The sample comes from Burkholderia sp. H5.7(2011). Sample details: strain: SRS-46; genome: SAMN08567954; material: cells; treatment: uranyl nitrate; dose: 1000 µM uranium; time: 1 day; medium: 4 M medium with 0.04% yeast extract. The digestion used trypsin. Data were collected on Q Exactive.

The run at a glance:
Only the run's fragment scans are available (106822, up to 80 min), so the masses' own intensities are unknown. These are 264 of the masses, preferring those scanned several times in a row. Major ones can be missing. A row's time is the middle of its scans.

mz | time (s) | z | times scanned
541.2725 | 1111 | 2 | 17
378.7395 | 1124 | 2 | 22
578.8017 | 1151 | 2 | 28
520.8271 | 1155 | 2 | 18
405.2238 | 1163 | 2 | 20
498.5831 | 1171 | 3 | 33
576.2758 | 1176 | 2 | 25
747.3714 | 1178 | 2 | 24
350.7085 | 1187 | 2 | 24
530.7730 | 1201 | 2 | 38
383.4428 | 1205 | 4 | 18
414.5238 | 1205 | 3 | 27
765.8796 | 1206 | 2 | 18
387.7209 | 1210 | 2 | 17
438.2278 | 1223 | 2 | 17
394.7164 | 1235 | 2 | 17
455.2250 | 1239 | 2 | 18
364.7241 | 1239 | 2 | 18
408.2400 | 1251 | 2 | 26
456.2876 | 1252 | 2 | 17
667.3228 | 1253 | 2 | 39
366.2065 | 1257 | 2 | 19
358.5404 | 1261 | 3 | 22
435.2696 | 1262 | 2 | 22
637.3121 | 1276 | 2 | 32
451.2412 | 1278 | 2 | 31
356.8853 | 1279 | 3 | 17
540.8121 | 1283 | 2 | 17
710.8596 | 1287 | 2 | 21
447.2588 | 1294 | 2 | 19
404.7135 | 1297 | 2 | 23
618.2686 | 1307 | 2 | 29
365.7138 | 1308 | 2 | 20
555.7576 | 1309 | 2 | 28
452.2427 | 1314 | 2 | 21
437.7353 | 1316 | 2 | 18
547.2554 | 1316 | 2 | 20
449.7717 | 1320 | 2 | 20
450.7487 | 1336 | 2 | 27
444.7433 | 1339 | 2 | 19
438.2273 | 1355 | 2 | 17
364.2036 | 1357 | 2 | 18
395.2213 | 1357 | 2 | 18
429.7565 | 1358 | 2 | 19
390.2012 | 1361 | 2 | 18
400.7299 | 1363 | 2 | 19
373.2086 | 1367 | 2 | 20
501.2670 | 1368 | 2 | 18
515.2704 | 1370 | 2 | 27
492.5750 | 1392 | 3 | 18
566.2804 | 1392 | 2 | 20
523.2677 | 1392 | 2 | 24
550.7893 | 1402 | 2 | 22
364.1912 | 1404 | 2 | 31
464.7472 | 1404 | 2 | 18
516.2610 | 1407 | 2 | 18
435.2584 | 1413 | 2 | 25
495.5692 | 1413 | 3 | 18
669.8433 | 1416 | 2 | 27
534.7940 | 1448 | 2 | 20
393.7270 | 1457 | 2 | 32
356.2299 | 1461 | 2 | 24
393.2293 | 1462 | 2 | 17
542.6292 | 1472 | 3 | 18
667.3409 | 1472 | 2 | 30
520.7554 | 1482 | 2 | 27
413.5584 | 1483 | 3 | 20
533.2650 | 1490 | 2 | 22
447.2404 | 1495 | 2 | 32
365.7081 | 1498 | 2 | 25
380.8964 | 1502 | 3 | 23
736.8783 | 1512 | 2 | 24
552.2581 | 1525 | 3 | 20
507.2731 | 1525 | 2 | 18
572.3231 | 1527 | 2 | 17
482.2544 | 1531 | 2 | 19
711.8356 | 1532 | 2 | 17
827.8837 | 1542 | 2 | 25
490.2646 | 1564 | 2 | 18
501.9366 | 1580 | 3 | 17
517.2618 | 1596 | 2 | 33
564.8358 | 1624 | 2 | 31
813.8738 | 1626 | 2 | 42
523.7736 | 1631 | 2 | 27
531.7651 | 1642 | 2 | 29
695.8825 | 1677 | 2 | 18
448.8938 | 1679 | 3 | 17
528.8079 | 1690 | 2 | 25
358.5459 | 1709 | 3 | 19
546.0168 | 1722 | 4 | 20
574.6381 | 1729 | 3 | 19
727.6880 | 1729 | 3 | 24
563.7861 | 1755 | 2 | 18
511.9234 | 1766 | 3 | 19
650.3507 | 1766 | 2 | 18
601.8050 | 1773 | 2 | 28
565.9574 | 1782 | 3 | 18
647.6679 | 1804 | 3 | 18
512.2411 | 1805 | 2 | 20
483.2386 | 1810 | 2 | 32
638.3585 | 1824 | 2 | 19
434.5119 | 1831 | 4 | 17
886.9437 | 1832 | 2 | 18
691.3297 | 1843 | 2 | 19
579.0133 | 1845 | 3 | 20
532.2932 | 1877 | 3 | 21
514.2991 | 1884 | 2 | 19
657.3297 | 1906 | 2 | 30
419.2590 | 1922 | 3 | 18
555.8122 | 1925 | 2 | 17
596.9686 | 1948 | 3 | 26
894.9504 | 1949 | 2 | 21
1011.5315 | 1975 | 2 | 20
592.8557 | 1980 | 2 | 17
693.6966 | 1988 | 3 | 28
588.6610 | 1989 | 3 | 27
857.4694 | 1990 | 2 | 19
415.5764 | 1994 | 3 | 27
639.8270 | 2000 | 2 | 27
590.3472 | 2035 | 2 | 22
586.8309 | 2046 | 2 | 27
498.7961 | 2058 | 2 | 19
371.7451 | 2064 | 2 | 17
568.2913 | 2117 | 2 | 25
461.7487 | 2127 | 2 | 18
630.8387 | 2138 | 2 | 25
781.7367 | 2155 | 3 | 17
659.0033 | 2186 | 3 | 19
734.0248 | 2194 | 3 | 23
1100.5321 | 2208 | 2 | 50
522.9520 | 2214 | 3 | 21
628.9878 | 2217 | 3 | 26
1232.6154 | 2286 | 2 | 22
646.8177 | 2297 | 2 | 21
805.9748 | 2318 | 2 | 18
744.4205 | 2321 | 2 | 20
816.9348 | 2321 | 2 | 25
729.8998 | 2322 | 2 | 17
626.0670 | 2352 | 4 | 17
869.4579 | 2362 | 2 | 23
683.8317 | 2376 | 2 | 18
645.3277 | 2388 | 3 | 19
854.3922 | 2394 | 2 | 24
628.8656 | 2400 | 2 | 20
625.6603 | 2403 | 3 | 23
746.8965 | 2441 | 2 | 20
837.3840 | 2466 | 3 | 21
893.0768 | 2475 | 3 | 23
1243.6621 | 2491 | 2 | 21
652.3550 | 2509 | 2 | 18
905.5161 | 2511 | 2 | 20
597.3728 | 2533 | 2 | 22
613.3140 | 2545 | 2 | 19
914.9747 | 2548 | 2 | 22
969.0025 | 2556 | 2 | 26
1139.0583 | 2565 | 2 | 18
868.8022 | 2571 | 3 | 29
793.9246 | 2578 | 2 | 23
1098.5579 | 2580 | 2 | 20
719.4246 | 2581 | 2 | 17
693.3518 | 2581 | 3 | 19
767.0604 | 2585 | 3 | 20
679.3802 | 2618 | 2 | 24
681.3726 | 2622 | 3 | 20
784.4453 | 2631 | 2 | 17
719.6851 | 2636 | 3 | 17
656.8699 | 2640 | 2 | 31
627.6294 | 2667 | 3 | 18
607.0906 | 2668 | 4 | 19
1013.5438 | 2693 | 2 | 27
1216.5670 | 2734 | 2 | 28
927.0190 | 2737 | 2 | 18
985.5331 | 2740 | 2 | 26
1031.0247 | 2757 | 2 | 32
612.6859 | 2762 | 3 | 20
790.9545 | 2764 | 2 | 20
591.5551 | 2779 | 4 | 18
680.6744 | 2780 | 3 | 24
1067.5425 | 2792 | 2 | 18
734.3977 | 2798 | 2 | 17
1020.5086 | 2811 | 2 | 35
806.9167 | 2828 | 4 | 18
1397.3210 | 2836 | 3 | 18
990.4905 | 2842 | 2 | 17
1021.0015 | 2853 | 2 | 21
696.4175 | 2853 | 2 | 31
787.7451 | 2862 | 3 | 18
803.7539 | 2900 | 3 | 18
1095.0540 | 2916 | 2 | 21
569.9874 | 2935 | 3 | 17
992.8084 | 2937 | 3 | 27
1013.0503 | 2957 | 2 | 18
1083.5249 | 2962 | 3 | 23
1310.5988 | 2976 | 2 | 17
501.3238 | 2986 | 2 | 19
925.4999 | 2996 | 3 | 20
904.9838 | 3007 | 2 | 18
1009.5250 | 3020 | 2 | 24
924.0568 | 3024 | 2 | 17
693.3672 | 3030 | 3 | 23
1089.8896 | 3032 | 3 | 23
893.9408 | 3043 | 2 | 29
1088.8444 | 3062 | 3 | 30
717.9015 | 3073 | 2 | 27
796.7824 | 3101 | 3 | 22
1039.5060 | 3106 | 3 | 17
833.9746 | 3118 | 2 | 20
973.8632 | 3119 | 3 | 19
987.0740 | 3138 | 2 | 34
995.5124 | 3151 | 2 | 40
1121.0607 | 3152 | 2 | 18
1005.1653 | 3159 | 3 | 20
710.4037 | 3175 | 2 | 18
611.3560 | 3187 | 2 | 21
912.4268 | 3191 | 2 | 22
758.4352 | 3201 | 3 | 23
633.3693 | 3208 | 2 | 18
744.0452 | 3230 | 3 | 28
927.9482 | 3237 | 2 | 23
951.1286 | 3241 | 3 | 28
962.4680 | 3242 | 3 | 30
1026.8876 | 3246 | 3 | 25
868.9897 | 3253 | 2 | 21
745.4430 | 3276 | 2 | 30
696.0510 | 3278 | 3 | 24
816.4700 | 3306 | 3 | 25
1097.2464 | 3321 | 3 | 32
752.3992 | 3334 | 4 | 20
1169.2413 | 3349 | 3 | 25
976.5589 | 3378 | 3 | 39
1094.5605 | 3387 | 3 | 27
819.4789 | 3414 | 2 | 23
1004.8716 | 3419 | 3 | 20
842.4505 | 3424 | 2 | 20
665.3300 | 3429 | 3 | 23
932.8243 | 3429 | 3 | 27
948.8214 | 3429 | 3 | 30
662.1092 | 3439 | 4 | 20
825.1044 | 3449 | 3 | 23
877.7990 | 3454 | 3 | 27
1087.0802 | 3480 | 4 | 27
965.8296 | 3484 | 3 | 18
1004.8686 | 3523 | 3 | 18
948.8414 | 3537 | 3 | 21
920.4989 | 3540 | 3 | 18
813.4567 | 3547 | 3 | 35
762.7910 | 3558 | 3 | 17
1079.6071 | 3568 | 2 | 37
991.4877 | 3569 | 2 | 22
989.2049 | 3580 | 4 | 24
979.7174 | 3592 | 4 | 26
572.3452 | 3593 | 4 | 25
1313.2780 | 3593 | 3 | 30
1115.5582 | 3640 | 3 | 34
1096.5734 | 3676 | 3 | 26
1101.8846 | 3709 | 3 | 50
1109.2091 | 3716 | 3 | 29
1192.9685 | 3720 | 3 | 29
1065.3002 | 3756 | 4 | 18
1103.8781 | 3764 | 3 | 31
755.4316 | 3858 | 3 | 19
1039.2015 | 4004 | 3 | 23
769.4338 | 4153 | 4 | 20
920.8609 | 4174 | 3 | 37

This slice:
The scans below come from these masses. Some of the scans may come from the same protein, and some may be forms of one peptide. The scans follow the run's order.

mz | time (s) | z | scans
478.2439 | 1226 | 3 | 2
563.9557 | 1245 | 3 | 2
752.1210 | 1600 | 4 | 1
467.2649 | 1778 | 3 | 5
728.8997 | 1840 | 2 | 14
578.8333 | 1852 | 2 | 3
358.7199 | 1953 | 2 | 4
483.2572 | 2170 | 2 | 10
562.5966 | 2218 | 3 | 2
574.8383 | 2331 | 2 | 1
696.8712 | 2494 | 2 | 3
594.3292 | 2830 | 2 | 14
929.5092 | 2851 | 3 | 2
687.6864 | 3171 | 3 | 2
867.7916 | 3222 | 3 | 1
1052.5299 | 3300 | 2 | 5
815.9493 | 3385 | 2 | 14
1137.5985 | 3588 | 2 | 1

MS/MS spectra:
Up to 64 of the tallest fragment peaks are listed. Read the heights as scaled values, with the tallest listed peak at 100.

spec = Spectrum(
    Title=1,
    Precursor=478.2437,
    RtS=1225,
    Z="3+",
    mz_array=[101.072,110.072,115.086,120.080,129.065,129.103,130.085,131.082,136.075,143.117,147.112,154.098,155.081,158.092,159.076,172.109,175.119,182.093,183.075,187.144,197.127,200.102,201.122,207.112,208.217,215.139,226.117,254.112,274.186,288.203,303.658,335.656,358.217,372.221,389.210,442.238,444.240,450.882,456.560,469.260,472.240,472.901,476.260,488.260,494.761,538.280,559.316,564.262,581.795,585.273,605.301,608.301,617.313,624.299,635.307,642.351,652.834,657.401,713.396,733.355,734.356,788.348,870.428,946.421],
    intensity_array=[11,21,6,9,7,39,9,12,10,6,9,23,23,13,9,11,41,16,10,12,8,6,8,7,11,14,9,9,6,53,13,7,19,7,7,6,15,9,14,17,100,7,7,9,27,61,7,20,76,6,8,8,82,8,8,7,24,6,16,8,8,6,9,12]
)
Marked peaks: 101.072 is a1; 131.082 is int AS-28; 158.092 is y1-17; 159.076 is int AS; 172.109 is a2; 175.119 is y1; 182.093 is b2-18; 183.075 is b2-17; 200.102 is b2; 254.112 is b3-17; 288.203 is y2; 358.217 is y6(2+); 444.240 is y8(2+); 472.240 is prec-18(3+); 494.761 is y9(2+); 538.280 is y10(2+); 559.316 is y5; 564.262 is b12-18(2+); 581.795 is y11(2+); 585.273 is b7-18; 608.301 is y12-18(2+); 617.313 is y12(2+); 652.834 is y13(2+)
Best candidate: QAASSTGDRAAELR
Match confidence: 0.99

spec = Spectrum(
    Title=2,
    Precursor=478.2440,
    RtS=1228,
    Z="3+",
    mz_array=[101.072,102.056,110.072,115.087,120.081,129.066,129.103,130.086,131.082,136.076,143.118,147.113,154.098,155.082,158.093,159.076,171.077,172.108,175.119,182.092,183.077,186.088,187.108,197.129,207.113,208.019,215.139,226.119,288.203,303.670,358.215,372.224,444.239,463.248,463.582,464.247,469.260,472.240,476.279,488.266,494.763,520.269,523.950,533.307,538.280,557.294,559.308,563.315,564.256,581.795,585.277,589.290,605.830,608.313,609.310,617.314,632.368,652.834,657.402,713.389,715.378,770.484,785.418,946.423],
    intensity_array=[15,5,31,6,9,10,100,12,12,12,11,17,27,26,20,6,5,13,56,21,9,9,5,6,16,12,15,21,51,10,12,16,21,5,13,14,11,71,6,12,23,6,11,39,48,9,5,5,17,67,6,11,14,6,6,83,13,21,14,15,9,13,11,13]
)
The same precursor as scan 1 and at about the same time. Shared peaks include that scan's y2, y6(2+), y8(2+), y9(2+), y10(2+), y11(2+), y12(2+) and y13(2+).
Marked peaks: 101.072 is a1; 102.056 is imm(E); 131.082 is int AS-28; 158.093 is y1-17; 159.076 is int AS; 172.108 is a2; 175.119 is y1; 182.092 is b2-18; 183.077 is b2-17; 288.203 is y2; 358.215 is y6(2+); 444.239 is y8(2+); 472.240 is prec-18(3+); 494.763 is y9(2+); 538.280 is y10(2+); 564.256 is b12-18(2+); 581.795 is y11(2+); 608.313 is y12-18(2+); 617.314 is y12(2+); 652.834 is y13(2+)
Best candidate: QAASSTGDRAAELR
Match confidence: 0.99

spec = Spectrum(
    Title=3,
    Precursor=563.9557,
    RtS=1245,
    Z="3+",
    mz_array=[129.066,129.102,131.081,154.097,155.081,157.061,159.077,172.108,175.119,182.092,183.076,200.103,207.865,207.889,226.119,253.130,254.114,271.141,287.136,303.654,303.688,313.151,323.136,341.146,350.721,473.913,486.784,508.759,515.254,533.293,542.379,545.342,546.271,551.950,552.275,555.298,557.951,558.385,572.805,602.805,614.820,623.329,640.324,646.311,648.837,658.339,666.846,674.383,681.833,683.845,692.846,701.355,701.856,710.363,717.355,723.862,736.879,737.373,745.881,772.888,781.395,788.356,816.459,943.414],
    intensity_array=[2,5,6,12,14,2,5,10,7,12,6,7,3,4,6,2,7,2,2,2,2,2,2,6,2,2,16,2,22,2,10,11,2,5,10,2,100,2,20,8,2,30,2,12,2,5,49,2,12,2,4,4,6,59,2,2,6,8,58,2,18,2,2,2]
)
Relative to scan 2, this peptide measures about 257.14 Da heavier. Shifted by that mass, divided by the ion's charge: that scan's y2 to 545.342 (y4 here), y6(2+) to 486.784 (y8(2+) here), y8(2+) to 572.805 (y10(2+) here), y9(2+) to 623.329 (y11(2+) here), y10(2+) to 666.846 (y12(2+) here).
Marked peaks: 129.102 is y1-18; 131.081 is int AS-28; 159.077 is int AS; 172.108 is a2; 182.092 is b2-18; 183.076 is b2-17; 200.103 is b2; 253.130 is b3-18; 254.114 is b3-17; 271.141 is b3; 341.146 is b4-17; 473.913 is y13(3+); 486.784 is y8(2+); 545.342 is y4; 557.951 is prec-18(3+); 572.805 is y10(2+); 614.820 is y11-17(2+); 623.329 is y11(2+); 658.339 is y12-17(2+); 666.846 is y12(2+); 674.383 is y5; 701.355 is y13-18(2+); 701.856 is y13-17(2+); 710.363 is y13(2+); 736.879 is y14-18(2+); 737.373 is y14-17(2+); 745.881 is y14(2+); 772.888 is y15-17(2+); 781.395 is y15(2+); 816.459 is y7
Best candidate: QAASSTGDRAAELREK
Match confidence: 0.99

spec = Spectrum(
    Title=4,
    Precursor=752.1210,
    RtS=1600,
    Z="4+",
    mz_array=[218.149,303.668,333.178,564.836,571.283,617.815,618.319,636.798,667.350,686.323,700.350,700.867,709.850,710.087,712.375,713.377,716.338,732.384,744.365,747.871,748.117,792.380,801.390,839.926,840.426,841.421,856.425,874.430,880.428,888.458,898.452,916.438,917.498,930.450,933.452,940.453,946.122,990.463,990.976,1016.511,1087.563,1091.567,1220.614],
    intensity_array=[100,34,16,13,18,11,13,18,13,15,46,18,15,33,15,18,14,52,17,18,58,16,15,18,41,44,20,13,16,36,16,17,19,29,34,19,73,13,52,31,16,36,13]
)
Marked peaks: nothing assigned
Best candidate: none found

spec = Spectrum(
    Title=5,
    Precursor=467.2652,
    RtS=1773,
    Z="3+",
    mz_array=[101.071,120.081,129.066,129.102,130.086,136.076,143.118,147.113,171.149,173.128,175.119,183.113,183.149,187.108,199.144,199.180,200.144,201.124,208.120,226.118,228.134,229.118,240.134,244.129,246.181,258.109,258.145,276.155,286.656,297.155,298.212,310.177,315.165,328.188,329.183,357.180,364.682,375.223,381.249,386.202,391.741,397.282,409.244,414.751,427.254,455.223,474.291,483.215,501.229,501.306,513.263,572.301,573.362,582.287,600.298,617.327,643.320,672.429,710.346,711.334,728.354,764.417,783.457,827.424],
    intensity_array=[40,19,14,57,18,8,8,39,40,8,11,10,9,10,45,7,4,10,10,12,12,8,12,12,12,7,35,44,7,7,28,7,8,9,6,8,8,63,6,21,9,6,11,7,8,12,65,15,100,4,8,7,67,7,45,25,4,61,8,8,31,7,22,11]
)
Marked peaks: 101.071 is imm(Q); 129.102 is y1-18; 130.086 is y1-17; 147.113 is y1; 171.149 is int VV-28; 199.144 is int VV; 201.124 is int VE-28; 226.118 is b2-18; 228.134 is int VQ; 229.118 is int VE; 244.129 is b2; 258.109 is int AAD; 258.145 is y2-18; 276.155 is y2; 297.155 is b3-18; 298.212 is int VVV; 310.177 is int VVE-18; 315.165 is b3; 328.188 is int VVE; 364.682 is b7(2+); 375.223 is y3; 386.202 is b4; 391.741 is y7-18(2+); 397.282 is int VVVV; 427.254 is int VVVE; 474.291 is y4; 483.215 is b5-18; 501.229 is b5; 572.301 is a6; 573.362 is y5; 582.287 is b6-18; 600.298 is b6; 672.429 is y6; 710.346 is b7-18; 711.334 is b7-17; 728.354 is b7; 783.457 is y7-17; 827.424 is b8
Best candidate: DKAADVQVVVVEK
Match confidence: 0.99

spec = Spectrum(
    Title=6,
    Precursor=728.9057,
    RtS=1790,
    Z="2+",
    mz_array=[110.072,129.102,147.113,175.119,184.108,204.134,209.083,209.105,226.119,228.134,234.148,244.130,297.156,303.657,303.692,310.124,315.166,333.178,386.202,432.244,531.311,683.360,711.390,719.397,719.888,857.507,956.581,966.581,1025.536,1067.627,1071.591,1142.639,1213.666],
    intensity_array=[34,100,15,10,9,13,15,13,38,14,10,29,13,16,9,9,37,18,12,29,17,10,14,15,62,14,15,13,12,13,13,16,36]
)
Relative to scan 5, the neutral mass is about 57.02 Da heavier. Shared peaks include that scan's b2, b3, b4 and y1. Moved by the same mass: that scan's y2 to 333.178, y3 to 432.244, y4 to 531.311.
Marked peaks: 129.102 is y1-18; 147.113 is y1; 226.119 is b2-18; 228.134 is int VQ; 244.130 is b2; 297.156 is b3-18; 315.166 is b3; 333.178 is y2; 386.202 is b4; 432.244 is y3; 531.311 is y4; 719.888 is prec-18(2+); 857.507 is y7; 956.581 is y8; 1071.591 is y9; 1142.639 is y10; 1213.666 is y11
Best candidate: DKAADVQVVVVE[Carbamidomethyl]K
Match confidence: 0.75

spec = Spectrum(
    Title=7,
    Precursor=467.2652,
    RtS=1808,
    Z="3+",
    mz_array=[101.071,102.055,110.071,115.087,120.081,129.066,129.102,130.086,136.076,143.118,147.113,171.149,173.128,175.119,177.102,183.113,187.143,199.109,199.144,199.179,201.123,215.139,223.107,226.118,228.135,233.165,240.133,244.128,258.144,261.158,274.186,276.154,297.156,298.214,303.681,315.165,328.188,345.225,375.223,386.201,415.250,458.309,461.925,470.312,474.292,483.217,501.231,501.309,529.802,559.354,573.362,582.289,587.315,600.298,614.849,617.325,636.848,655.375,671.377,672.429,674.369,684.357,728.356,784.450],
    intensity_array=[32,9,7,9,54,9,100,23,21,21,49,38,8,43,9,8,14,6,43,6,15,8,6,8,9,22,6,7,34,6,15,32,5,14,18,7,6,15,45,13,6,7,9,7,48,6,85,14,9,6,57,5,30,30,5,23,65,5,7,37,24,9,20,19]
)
The same precursor as scan 5. Shared peaks include that scan's b6, b7, y1, y2, y3, y4, y5 and y6.
Marked peaks: 101.071 is imm(Q); 102.055 is imm(E); 129.102 is y1-18; 130.086 is y1-17; 147.113 is y1; 226.118 is b2-18; 244.128 is b2; 258.144 is y2-18; 276.154 is y2; 297.156 is b3-18; 298.214 is int VVV; 315.165 is b3; 328.188 is int VVE; 375.223 is y3; 386.201 is b4; 474.292 is y4; 483.217 is b5-18; 501.231 is b5; 573.362 is y5; 582.289 is b6-18; 600.298 is b6; 672.429 is y6; 728.356 is b7
Best candidate: DKAADVQVVVVEK
Match confidence: 0.99

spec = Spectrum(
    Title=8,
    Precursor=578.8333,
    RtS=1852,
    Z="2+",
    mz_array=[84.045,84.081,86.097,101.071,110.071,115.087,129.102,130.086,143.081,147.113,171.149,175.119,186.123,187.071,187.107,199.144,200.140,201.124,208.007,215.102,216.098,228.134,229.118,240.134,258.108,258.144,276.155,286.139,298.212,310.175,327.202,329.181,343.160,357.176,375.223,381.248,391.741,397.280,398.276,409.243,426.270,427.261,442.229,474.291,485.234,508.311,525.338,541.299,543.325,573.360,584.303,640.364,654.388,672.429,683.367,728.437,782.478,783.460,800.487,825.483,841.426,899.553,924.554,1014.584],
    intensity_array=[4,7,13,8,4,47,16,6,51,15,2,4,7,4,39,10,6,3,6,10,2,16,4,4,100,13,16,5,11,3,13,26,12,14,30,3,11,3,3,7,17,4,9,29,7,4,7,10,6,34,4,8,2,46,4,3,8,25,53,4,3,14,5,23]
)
Relative to scan 5, this peptide measures about 243.12 Da lighter. Recurring here: that scan's y1, y2, y3, y4, y5 and y6. Shifted by that mass: scan 5's b4 to 143.081 (b2 here), b5 to 258.108 (b3 here), b6 to 357.176 (b4 here), b7 to 485.234 (b5 here), b8 to 584.303 (b6 here).
Marked peaks: 84.045 is imm(E-18); 84.081 is imm(K-17); 101.071 is imm(Q); 115.087 is a2; 129.102 is y1-18; 130.086 is y1-17; 143.081 is b2; 147.113 is y1; 171.149 is int VV-28; 187.071 is int AD; 187.107 is int DV-28; 199.144 is int VV; 200.140 is int VQ-28; 201.124 is int VE-28; 215.102 is int DV; 228.134 is int VQ; 229.118 is int VE; 258.108 is b3; 258.144 is y2-18; 276.155 is y2; 286.139 is int ADV; 298.212 is int VVV; 327.202 is int VQV; 329.181 is a4; 343.160 is int DVQ; 357.176 is b4; 375.223 is y3; 391.741 is y7-18(2+); 397.280 is int VVVV; 426.270 is int VQVV; 442.229 is int DVQV; 474.291 is y4; 485.234 is b5; 573.360 is y5; 584.303 is b6; 672.429 is y6; 683.367 is b7; 782.478 is y7-18; 783.460 is y7-17; 800.487 is y7; 899.553 is y8; 1014.584 is y9
Best candidate: AADVQVVVVEK
Match confidence: 0.99

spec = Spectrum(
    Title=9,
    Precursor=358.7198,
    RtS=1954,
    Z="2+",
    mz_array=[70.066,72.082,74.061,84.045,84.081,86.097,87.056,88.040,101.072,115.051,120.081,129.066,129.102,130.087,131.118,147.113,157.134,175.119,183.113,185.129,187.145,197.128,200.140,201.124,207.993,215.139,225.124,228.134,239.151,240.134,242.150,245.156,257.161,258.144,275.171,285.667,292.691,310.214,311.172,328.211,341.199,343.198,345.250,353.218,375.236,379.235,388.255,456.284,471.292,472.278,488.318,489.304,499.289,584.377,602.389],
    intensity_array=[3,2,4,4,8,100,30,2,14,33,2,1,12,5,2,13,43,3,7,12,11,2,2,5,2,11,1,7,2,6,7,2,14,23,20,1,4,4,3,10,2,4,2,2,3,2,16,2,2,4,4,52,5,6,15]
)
Marked peaks: nothing assigned
Best candidate: none found

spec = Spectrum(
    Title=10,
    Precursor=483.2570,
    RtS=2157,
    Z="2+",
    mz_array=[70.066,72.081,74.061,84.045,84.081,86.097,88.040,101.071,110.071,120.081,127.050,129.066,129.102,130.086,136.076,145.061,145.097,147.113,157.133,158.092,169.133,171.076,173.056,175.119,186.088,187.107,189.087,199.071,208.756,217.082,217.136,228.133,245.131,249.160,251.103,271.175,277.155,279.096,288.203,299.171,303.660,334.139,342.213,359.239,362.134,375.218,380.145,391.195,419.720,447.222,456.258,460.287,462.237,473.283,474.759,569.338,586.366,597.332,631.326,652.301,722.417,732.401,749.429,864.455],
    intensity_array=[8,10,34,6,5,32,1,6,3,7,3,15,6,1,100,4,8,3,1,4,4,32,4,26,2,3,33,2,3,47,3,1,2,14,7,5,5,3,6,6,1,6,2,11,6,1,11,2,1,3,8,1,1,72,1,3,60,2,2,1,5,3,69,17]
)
Marked peaks: 74.061 is a1; 86.097 is imm(L/I); 88.040 is imm(D); 136.076 is imm(Y); 158.092 is y1-17; 175.119 is y1; 186.088 is int NA; 189.087 is a2; 199.071 is b2-18; 217.082 is b2; 228.133 is int LN; 249.160 is int YL-28; 251.103 is int DY-28; 271.175 is y2-17; 277.155 is int YL; 279.096 is int DY; 288.203 is y2; 299.171 is int LNA; 342.213 is y3-17; 359.239 is y3; 362.134 is b3-18; 375.218 is y6(2+); 380.145 is b3; 391.195 is int YLN; 456.258 is y4-17; 462.237 is int YLNA; 473.283 is y4; 569.338 is y5-17; 586.366 is y5; 732.401 is y6-17; 749.429 is y6; 864.455 is y7
Best candidate: TDYLNALR
Match confidence: 0.99

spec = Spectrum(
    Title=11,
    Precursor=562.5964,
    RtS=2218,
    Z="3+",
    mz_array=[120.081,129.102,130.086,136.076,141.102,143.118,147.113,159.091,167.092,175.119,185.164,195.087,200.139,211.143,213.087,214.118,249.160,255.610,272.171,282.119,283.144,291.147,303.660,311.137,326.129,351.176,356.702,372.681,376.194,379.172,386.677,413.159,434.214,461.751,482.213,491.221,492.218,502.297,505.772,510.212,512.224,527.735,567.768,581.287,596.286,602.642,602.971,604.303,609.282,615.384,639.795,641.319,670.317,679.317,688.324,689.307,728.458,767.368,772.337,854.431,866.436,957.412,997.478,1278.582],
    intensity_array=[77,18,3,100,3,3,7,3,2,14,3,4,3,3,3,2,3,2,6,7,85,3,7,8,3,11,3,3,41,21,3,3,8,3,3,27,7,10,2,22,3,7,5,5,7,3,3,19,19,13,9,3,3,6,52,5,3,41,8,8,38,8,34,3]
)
Marked peaks: 120.081 is imm(F); 136.076 is imm(Y); 167.092 is int GH-28; 175.119 is y1; 195.087 is int GH; 282.119 is int SGH; 283.144 is a2; 311.137 is b2; 326.129 is int GHM; 376.194 is y4; 379.172 is int PSGH; 413.159 is int SGHM; 491.221 is y5; 510.212 is int PSGHM; 567.768 is y10(2+); 596.286 is y11(2+); 604.303 is y6; 609.282 is int PSGHMV; 639.795 is y12(2+); 679.317 is y13-18(2+); 688.324 is y13(2+); 689.307 is b6; 767.368 is y7; 866.436 is y8; 997.478 is y9; 1278.582 is y12
Best candidate: FYPSGHMVYLDGGSR
Match confidence: 0.99

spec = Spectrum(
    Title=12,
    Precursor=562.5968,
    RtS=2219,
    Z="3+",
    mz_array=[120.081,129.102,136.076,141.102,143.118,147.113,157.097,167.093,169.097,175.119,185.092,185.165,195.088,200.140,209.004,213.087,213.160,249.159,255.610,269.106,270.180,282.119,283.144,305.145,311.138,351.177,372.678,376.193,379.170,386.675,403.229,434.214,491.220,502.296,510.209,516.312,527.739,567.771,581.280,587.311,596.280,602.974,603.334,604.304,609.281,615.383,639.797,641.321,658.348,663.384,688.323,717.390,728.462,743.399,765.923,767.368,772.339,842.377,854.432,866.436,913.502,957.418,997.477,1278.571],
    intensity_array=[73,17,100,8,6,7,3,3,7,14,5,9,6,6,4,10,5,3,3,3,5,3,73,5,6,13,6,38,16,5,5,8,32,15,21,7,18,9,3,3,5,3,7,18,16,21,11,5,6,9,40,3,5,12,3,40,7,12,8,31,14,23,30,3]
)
Same precursor as scan 11 and at about the same time. Shared peaks include scan 11's y6, y7, y8, y9, y10(2+), y11(2+), y12(2+) and y13(2+).
Marked peaks: 120.081 is imm(F); 136.076 is imm(Y); 157.097 is int PS-28; 167.093 is int GH-28; 175.119 is y1; 185.092 is int PS; 195.088 is int GH; 269.106 is int HM; 282.119 is int SGH; 283.144 is a2; 311.138 is b2; 376.193 is y4; 379.170 is int PSGH; 491.220 is y5; 510.209 is int PSGHM; 567.771 is y10(2+); 596.280 is y11(2+); 604.304 is y6; 609.281 is int PSGHMV; 639.797 is y12(2+); 688.323 is y13(2+); 767.368 is y7; 866.436 is y8; 997.477 is y9
Best candidate: FYPSGHMVYLDGGSR
Match confidence: 0.99
Likely co-fragmented peptide: LVGIGVVSPER, charge 2, m/z 563.34; its peaks: 213.160 is b2; 270.180 is b3; 587.311 is y5; 743.399 is y7; 913.502 is y9

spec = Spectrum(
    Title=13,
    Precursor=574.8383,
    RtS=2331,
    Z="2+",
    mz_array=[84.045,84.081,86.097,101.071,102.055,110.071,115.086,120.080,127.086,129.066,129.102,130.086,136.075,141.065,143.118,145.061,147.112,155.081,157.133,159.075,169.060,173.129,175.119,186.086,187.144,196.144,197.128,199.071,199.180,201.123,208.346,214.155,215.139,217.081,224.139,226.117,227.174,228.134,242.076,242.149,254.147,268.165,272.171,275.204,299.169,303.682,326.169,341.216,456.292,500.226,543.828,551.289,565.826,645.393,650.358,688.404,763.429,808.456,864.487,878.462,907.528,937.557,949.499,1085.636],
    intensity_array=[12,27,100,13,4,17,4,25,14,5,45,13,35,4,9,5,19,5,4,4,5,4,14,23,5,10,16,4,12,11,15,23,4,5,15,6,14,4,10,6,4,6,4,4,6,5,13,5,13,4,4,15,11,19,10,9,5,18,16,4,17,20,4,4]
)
Marked peaks: nothing assigned
Best candidate: no confident match

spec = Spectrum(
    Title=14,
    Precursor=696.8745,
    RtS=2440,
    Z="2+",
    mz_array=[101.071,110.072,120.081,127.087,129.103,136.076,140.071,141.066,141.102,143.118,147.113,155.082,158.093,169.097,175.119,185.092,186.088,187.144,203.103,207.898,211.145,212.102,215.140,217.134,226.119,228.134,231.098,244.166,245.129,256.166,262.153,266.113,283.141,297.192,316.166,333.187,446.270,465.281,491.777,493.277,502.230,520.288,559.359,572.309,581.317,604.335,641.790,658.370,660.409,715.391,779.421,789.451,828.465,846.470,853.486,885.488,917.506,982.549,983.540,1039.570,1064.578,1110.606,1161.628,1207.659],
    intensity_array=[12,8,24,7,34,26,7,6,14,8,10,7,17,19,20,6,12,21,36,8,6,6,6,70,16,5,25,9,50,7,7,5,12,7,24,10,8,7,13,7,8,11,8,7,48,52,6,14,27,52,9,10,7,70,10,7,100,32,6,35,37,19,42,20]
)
Marked peaks: 158.093 is a2; 175.119 is y1; 186.088 is b2; 212.102 is int GPG; 226.119 is int PAG; 228.134 is int GIG; 245.129 is y2-17; 262.153 is y2; 266.113 is b3-17; 283.141 is b3; 491.777 is y9(2+); 493.277 is int PAGPGI; 520.288 is y10(2+); 604.335 is y12(2+); 658.370 is y5; 715.391 is y6; 828.465 is y7; 885.488 is y8; 982.549 is y9; 1039.570 is y10; 1110.606 is y11; 1207.659 is y12
Best candidate: NAPAGPGIGPWLSR
Match confidence: 0.99
Likely co-fragmented peptide: TEPFAGETLLSAR, charge 2, m/z 696.36; its peaks: 231.098 is b2; 333.187 is y3; 446.270 is y4; 559.359 is y5; 660.409 is y6; 789.451 is y7; 846.470 is y8; 917.506 is y9; 1064.578 is y10; 1161.628 is y11

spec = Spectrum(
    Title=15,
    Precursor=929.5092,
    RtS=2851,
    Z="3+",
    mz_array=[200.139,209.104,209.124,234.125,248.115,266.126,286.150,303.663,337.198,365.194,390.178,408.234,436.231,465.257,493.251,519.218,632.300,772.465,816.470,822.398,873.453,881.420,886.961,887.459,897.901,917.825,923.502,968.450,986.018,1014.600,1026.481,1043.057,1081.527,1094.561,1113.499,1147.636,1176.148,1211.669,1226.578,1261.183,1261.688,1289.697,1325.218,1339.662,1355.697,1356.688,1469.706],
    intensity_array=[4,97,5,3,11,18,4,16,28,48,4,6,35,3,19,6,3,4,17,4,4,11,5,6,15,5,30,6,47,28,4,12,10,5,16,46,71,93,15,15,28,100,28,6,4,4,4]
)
Marked peaks: nothing assigned
Best candidate: unidentified

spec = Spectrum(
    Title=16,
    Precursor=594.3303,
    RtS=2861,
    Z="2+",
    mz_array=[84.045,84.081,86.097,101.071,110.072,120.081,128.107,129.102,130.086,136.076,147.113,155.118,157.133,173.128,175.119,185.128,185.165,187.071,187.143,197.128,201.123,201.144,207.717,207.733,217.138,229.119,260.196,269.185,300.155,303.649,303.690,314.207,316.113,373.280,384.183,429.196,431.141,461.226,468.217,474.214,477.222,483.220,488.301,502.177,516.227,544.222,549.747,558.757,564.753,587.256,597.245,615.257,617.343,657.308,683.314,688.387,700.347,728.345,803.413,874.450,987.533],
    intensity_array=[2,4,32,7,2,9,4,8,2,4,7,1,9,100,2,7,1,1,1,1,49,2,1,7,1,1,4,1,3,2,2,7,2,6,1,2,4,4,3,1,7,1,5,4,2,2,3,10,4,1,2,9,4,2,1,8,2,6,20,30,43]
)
Marked peaks: 84.045 is imm(E-18); 84.081 is imm(K-17); 86.097 is imm(L/I); 129.102 is y1-18; 130.086 is y1-17; 147.113 is y1; 157.133 is int LA-28; 173.128 is a2; 185.128 is int LA; 187.071 is int AD; 201.123 is b2; 229.119 is int DL; 260.196 is y2; 300.155 is int LAD; 314.207 is b3; 316.113 is int DAE; 373.280 is y3; 429.196 is int AEDL; 431.141 is int DAED; 617.343 is y5; 688.387 is y6; 700.347 is b7; 803.413 is y7; 874.450 is y8; 987.533 is y9
Best candidate: TVLADAEDLLK
Match confidence: 0.99

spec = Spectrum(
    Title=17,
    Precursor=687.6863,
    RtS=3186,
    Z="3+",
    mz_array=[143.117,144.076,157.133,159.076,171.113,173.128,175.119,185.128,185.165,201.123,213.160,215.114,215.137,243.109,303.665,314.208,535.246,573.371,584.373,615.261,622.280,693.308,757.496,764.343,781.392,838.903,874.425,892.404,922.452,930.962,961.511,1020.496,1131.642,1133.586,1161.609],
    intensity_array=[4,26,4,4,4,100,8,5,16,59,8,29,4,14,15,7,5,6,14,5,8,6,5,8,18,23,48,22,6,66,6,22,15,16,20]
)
Relative to scan 16, the neutral mass is about 873.39 Da heavier. Recurring here: scan 16's b2 and b3. Shifted by that mass: scan 16's y1 to 1020.496 (y10 here), y2 to 1133.586 (y11 here).
Marked peaks: 157.133 is int LA-28; 159.076 is int AS; 173.128 is a2; 175.119 is y1; 185.128 is int LA; 185.165 is int VL-28; 201.123 is b2; 213.160 is int VL; 314.208 is b3; 535.246 is y5; 622.280 is y6; 693.308 is y7; 764.343 is y8; 781.392 is y15(2+); 838.903 is y16(2+); 874.425 is y17(2+); 892.404 is y9; 922.452 is y18-17(2+); 930.962 is y18(2+); 1020.496 is y10; 1133.586 is y11
Best candidate: TVLADAEDLLKQAASSTGDR
Match confidence: 0.99

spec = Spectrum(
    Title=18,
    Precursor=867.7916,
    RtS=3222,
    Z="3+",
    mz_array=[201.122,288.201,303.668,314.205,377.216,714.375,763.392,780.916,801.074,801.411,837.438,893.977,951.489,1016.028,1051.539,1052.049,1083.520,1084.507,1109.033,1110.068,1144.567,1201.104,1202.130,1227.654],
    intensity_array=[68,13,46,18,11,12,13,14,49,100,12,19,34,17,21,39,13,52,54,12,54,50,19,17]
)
Relative to scan 17, this peptide measures about 540.32 Da heavier. Recurring here: that scan's b2 and b3. Moved by the same mass, divided by the ion's charge: that scan's y15(2+) to 1051.539 (y20(2+) here), y17(2+) to 1144.567 (y22(2+) here), y18(2+) to 1201.104 (y23(2+) here).
Marked peaks: 201.122 is b2; 288.201 is y2; 314.205 is b3; 780.916 is y15(2+); 801.074 is y23(3+); 801.411 is y23(3+) M+1; 837.438 is y16(2+); 893.977 is y17(2+); 951.489 is y18(2+); 1016.028 is y19(2+); 1051.539 is y20(2+); 1052.049 is y20(2+) M+1; 1109.033 is y21(2+); 1144.567 is y22(2+); 1201.104 is y23(2+)
Best candidate: TVLADAEDLLKQAASSTGDRAAELR
Match confidence: 0.90

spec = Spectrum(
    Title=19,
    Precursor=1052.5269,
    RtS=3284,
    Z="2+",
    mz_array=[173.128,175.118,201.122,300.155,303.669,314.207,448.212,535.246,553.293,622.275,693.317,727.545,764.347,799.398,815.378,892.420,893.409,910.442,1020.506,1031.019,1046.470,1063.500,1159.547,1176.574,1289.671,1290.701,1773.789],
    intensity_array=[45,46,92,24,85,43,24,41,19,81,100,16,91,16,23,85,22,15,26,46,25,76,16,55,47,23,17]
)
Relative to scan 17, this peptide measures about 43.00 Da heavier. The peaks in common include that scan's b2, b3, y1, y5, y6, y7, y8 and y9. Shifted by that mass: that scan's y10 to 1063.500, y11 to 1176.574.
Marked peaks: 173.128 is a2; 175.118 is y1; 201.122 is b2; 300.155 is int LAD; 314.207 is b3; 448.212 is y4; 535.246 is y5; 553.293 is b6-18; 622.275 is y6; 693.317 is y7; 764.347 is y8; 815.378 is b8; 892.420 is y9; 910.442 is b9-18; 1046.470 is y10-17; 1063.500 is y10; 1159.547 is y11-17; 1176.574 is y11; 1289.671 is y12; 1773.789 is y17-17
Best candidate: TVLADAEDLLK[Carbamyl]QAASSTGDR
Match confidence: 0.90

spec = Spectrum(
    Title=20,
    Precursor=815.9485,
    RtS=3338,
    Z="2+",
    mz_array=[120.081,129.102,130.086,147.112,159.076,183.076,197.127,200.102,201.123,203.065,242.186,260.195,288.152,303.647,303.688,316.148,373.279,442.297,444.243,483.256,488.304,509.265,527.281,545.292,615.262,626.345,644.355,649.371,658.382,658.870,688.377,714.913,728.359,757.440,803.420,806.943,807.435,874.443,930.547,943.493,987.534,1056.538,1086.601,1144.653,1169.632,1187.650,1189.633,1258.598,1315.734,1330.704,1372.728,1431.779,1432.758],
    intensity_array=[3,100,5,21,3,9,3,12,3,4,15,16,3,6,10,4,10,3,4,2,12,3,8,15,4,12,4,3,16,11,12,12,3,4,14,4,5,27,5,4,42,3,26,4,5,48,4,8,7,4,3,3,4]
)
Compared with scan 16, the neutral mass is about 443.24 Da heavier. Recurring here: scan 16's y1, y2, y3, y6, y7, y8 and y9. Moved by the same mass: scan 16's b2 to 644.355 (b6 here), b3 to 757.440 (b7 here).
Marked peaks: 129.102 is y1-18; 130.086 is y1-17; 147.112 is y1; 201.123 is int TV; 203.065 is b2; 242.186 is y2-18; 260.195 is y2; 288.152 is a3; 316.148 is b3; 373.279 is y3; 442.297 is int IKTV; 444.243 is b4; 488.304 is y4; 527.281 is b5-18; 545.292 is b5; 626.345 is b6-18; 644.355 is b6; 649.371 is y12-18(2+); 658.382 is y12(2+); 688.377 is y6; 714.913 is y13(2+); 757.440 is b7; 803.420 is y7; 806.943 is prec-18(2+); 807.435 is prec-17(2+); 874.443 is y8; 943.493 is b9; 987.534 is y9; 1086.601 is y10; 1169.632 is y11-18; 1187.650 is y11; 1258.598 is b12; 1315.734 is y12
Best candidate: SDIKTVLADAEDLLK
Match confidence: 0.99

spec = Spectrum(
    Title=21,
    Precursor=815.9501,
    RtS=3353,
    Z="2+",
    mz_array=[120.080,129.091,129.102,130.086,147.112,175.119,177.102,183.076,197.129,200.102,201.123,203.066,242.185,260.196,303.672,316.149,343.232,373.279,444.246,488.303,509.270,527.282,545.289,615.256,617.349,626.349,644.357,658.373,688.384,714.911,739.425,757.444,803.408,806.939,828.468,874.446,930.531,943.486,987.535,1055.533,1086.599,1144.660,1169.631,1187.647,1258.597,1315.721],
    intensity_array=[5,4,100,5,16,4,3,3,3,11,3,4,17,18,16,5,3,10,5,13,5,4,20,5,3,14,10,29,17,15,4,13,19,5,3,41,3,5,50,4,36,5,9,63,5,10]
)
The same precursor as scan 20 and at about the same time. Shared peaks include scan 20's y7, y8, y9, y10, y11, y12, y12(2+) and y13(2+).
Marked peaks: 129.102 is y1-18; 130.086 is y1-17; 147.112 is y1; 201.123 is int TV; 203.066 is b2; 242.185 is y2-18; 260.196 is y2; 316.149 is b3; 343.232 is int IKT; 373.279 is y3; 444.246 is b4; 488.303 is y4; 527.282 is b5-18; 545.289 is b5; 617.349 is y5; 626.349 is b6-18; 644.357 is b6; 658.373 is y12(2+); 688.384 is y6; 714.911 is y13(2+); 739.425 is b7-18; 757.444 is b7; 803.408 is y7; 806.939 is prec-18(2+); 828.468 is b8; 874.446 is y8; 987.535 is y9; 1086.599 is y10; 1169.631 is y11-18; 1187.647 is y11; 1258.597 is b12; 1315.721 is y12
Best candidate: SDIKTVLADAEDLLK
Match confidence: 0.99

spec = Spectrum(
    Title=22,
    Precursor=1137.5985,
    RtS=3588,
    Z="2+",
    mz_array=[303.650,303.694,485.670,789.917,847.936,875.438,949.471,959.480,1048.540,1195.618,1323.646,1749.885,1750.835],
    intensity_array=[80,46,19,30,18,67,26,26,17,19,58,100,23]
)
Marked peaks: 875.438 is y16(2+); 949.471 is y8; 959.480 is y18(2+); 1048.540 is y9; 1195.618 is y10; 1323.646 is y12; 1749.885 is y16
Best candidate: LGVSPAPTDLGAFVEEVAQFAR
Match confidence: 0.90

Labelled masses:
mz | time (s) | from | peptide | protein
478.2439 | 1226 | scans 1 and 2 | QAASSTGDRAAELR | DUF883 domain-containing protein (A0A2S8I9P6)
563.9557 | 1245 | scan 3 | QAASSTGDRAAELREK | DUF883 domain-containing protein (A0A2S8I9P6)
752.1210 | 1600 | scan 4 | unassigned | -
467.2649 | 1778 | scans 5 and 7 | DKAADVQVVVVEK | DUF883 domain-containing protein (A0A2S8I9P6)
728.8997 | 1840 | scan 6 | DKAADVQVVVVE[Carbamidomethyl]K (uncertain) | DUF883 domain-containing protein (A0A2S8I9P6), if the peptide is right
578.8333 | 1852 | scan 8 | AADVQVVVVEK | DUF883 domain-containing protein (A0A2S8I9P6)
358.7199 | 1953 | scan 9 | unassigned | -
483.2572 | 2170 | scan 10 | TDYLNALR | Peptidase S1 (A0ABD6Q1T4)
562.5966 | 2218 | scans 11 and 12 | FYPSGHMVYLDGGSR | Peptidase S1 (A0ABD6Q1T4)
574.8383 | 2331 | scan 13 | unassigned | -
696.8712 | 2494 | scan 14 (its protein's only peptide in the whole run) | NAPAGPGIGPWLSR | SGNH hydrolase-type esterase domain-containing protein (A0A0J5ZCL3) (rests on one peptide)
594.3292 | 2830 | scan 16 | TVLADAEDLLK | DUF883 domain-containing protein (A0A2S8I9P6)
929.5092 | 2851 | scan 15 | unassigned | -
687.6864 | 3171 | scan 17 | TVLADAEDLLKQAASSTGDR | DUF883 domain-containing protein (A0A2S8I9P6)
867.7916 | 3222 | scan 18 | TVLADAEDLLKQAASSTGDRAAELR | DUF883 domain-containing protein (A0A2S8I9P6)
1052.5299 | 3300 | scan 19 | TVLADAEDLLK[Carbamyl]QAASSTGDR | DUF883 domain-containing protein (A0A2S8I9P6)
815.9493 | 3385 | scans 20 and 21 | SDIKTVLADAEDLLK | DUF883 domain-containing protein (A0A2S8I9P6)
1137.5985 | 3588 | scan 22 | LGVSPAPTDLGAFVEEVAQFAR | Peptidase S1 (A0ABD6Q1T4)

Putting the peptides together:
- Scans 1, 2, 3, 5, 7, 8, 16, 17, 18, 19, 20 and 21: 8 peptides of DUF883 domain-containing protein (C5615_31950, A0A2S8I9P6, Burkholderia cepacia). These scans cover residues 11-41 and 51-63 of its 100 residues. Scan 6 may belong here too.
- Scans 10, 11, 12 and 22: 3 peptides of Peptidase S1 (BGV66_17875, A0ABD6Q1T4, Burkholderia ubonensis). These scans cover residues 280-309 and 508-522 of its 562 residues.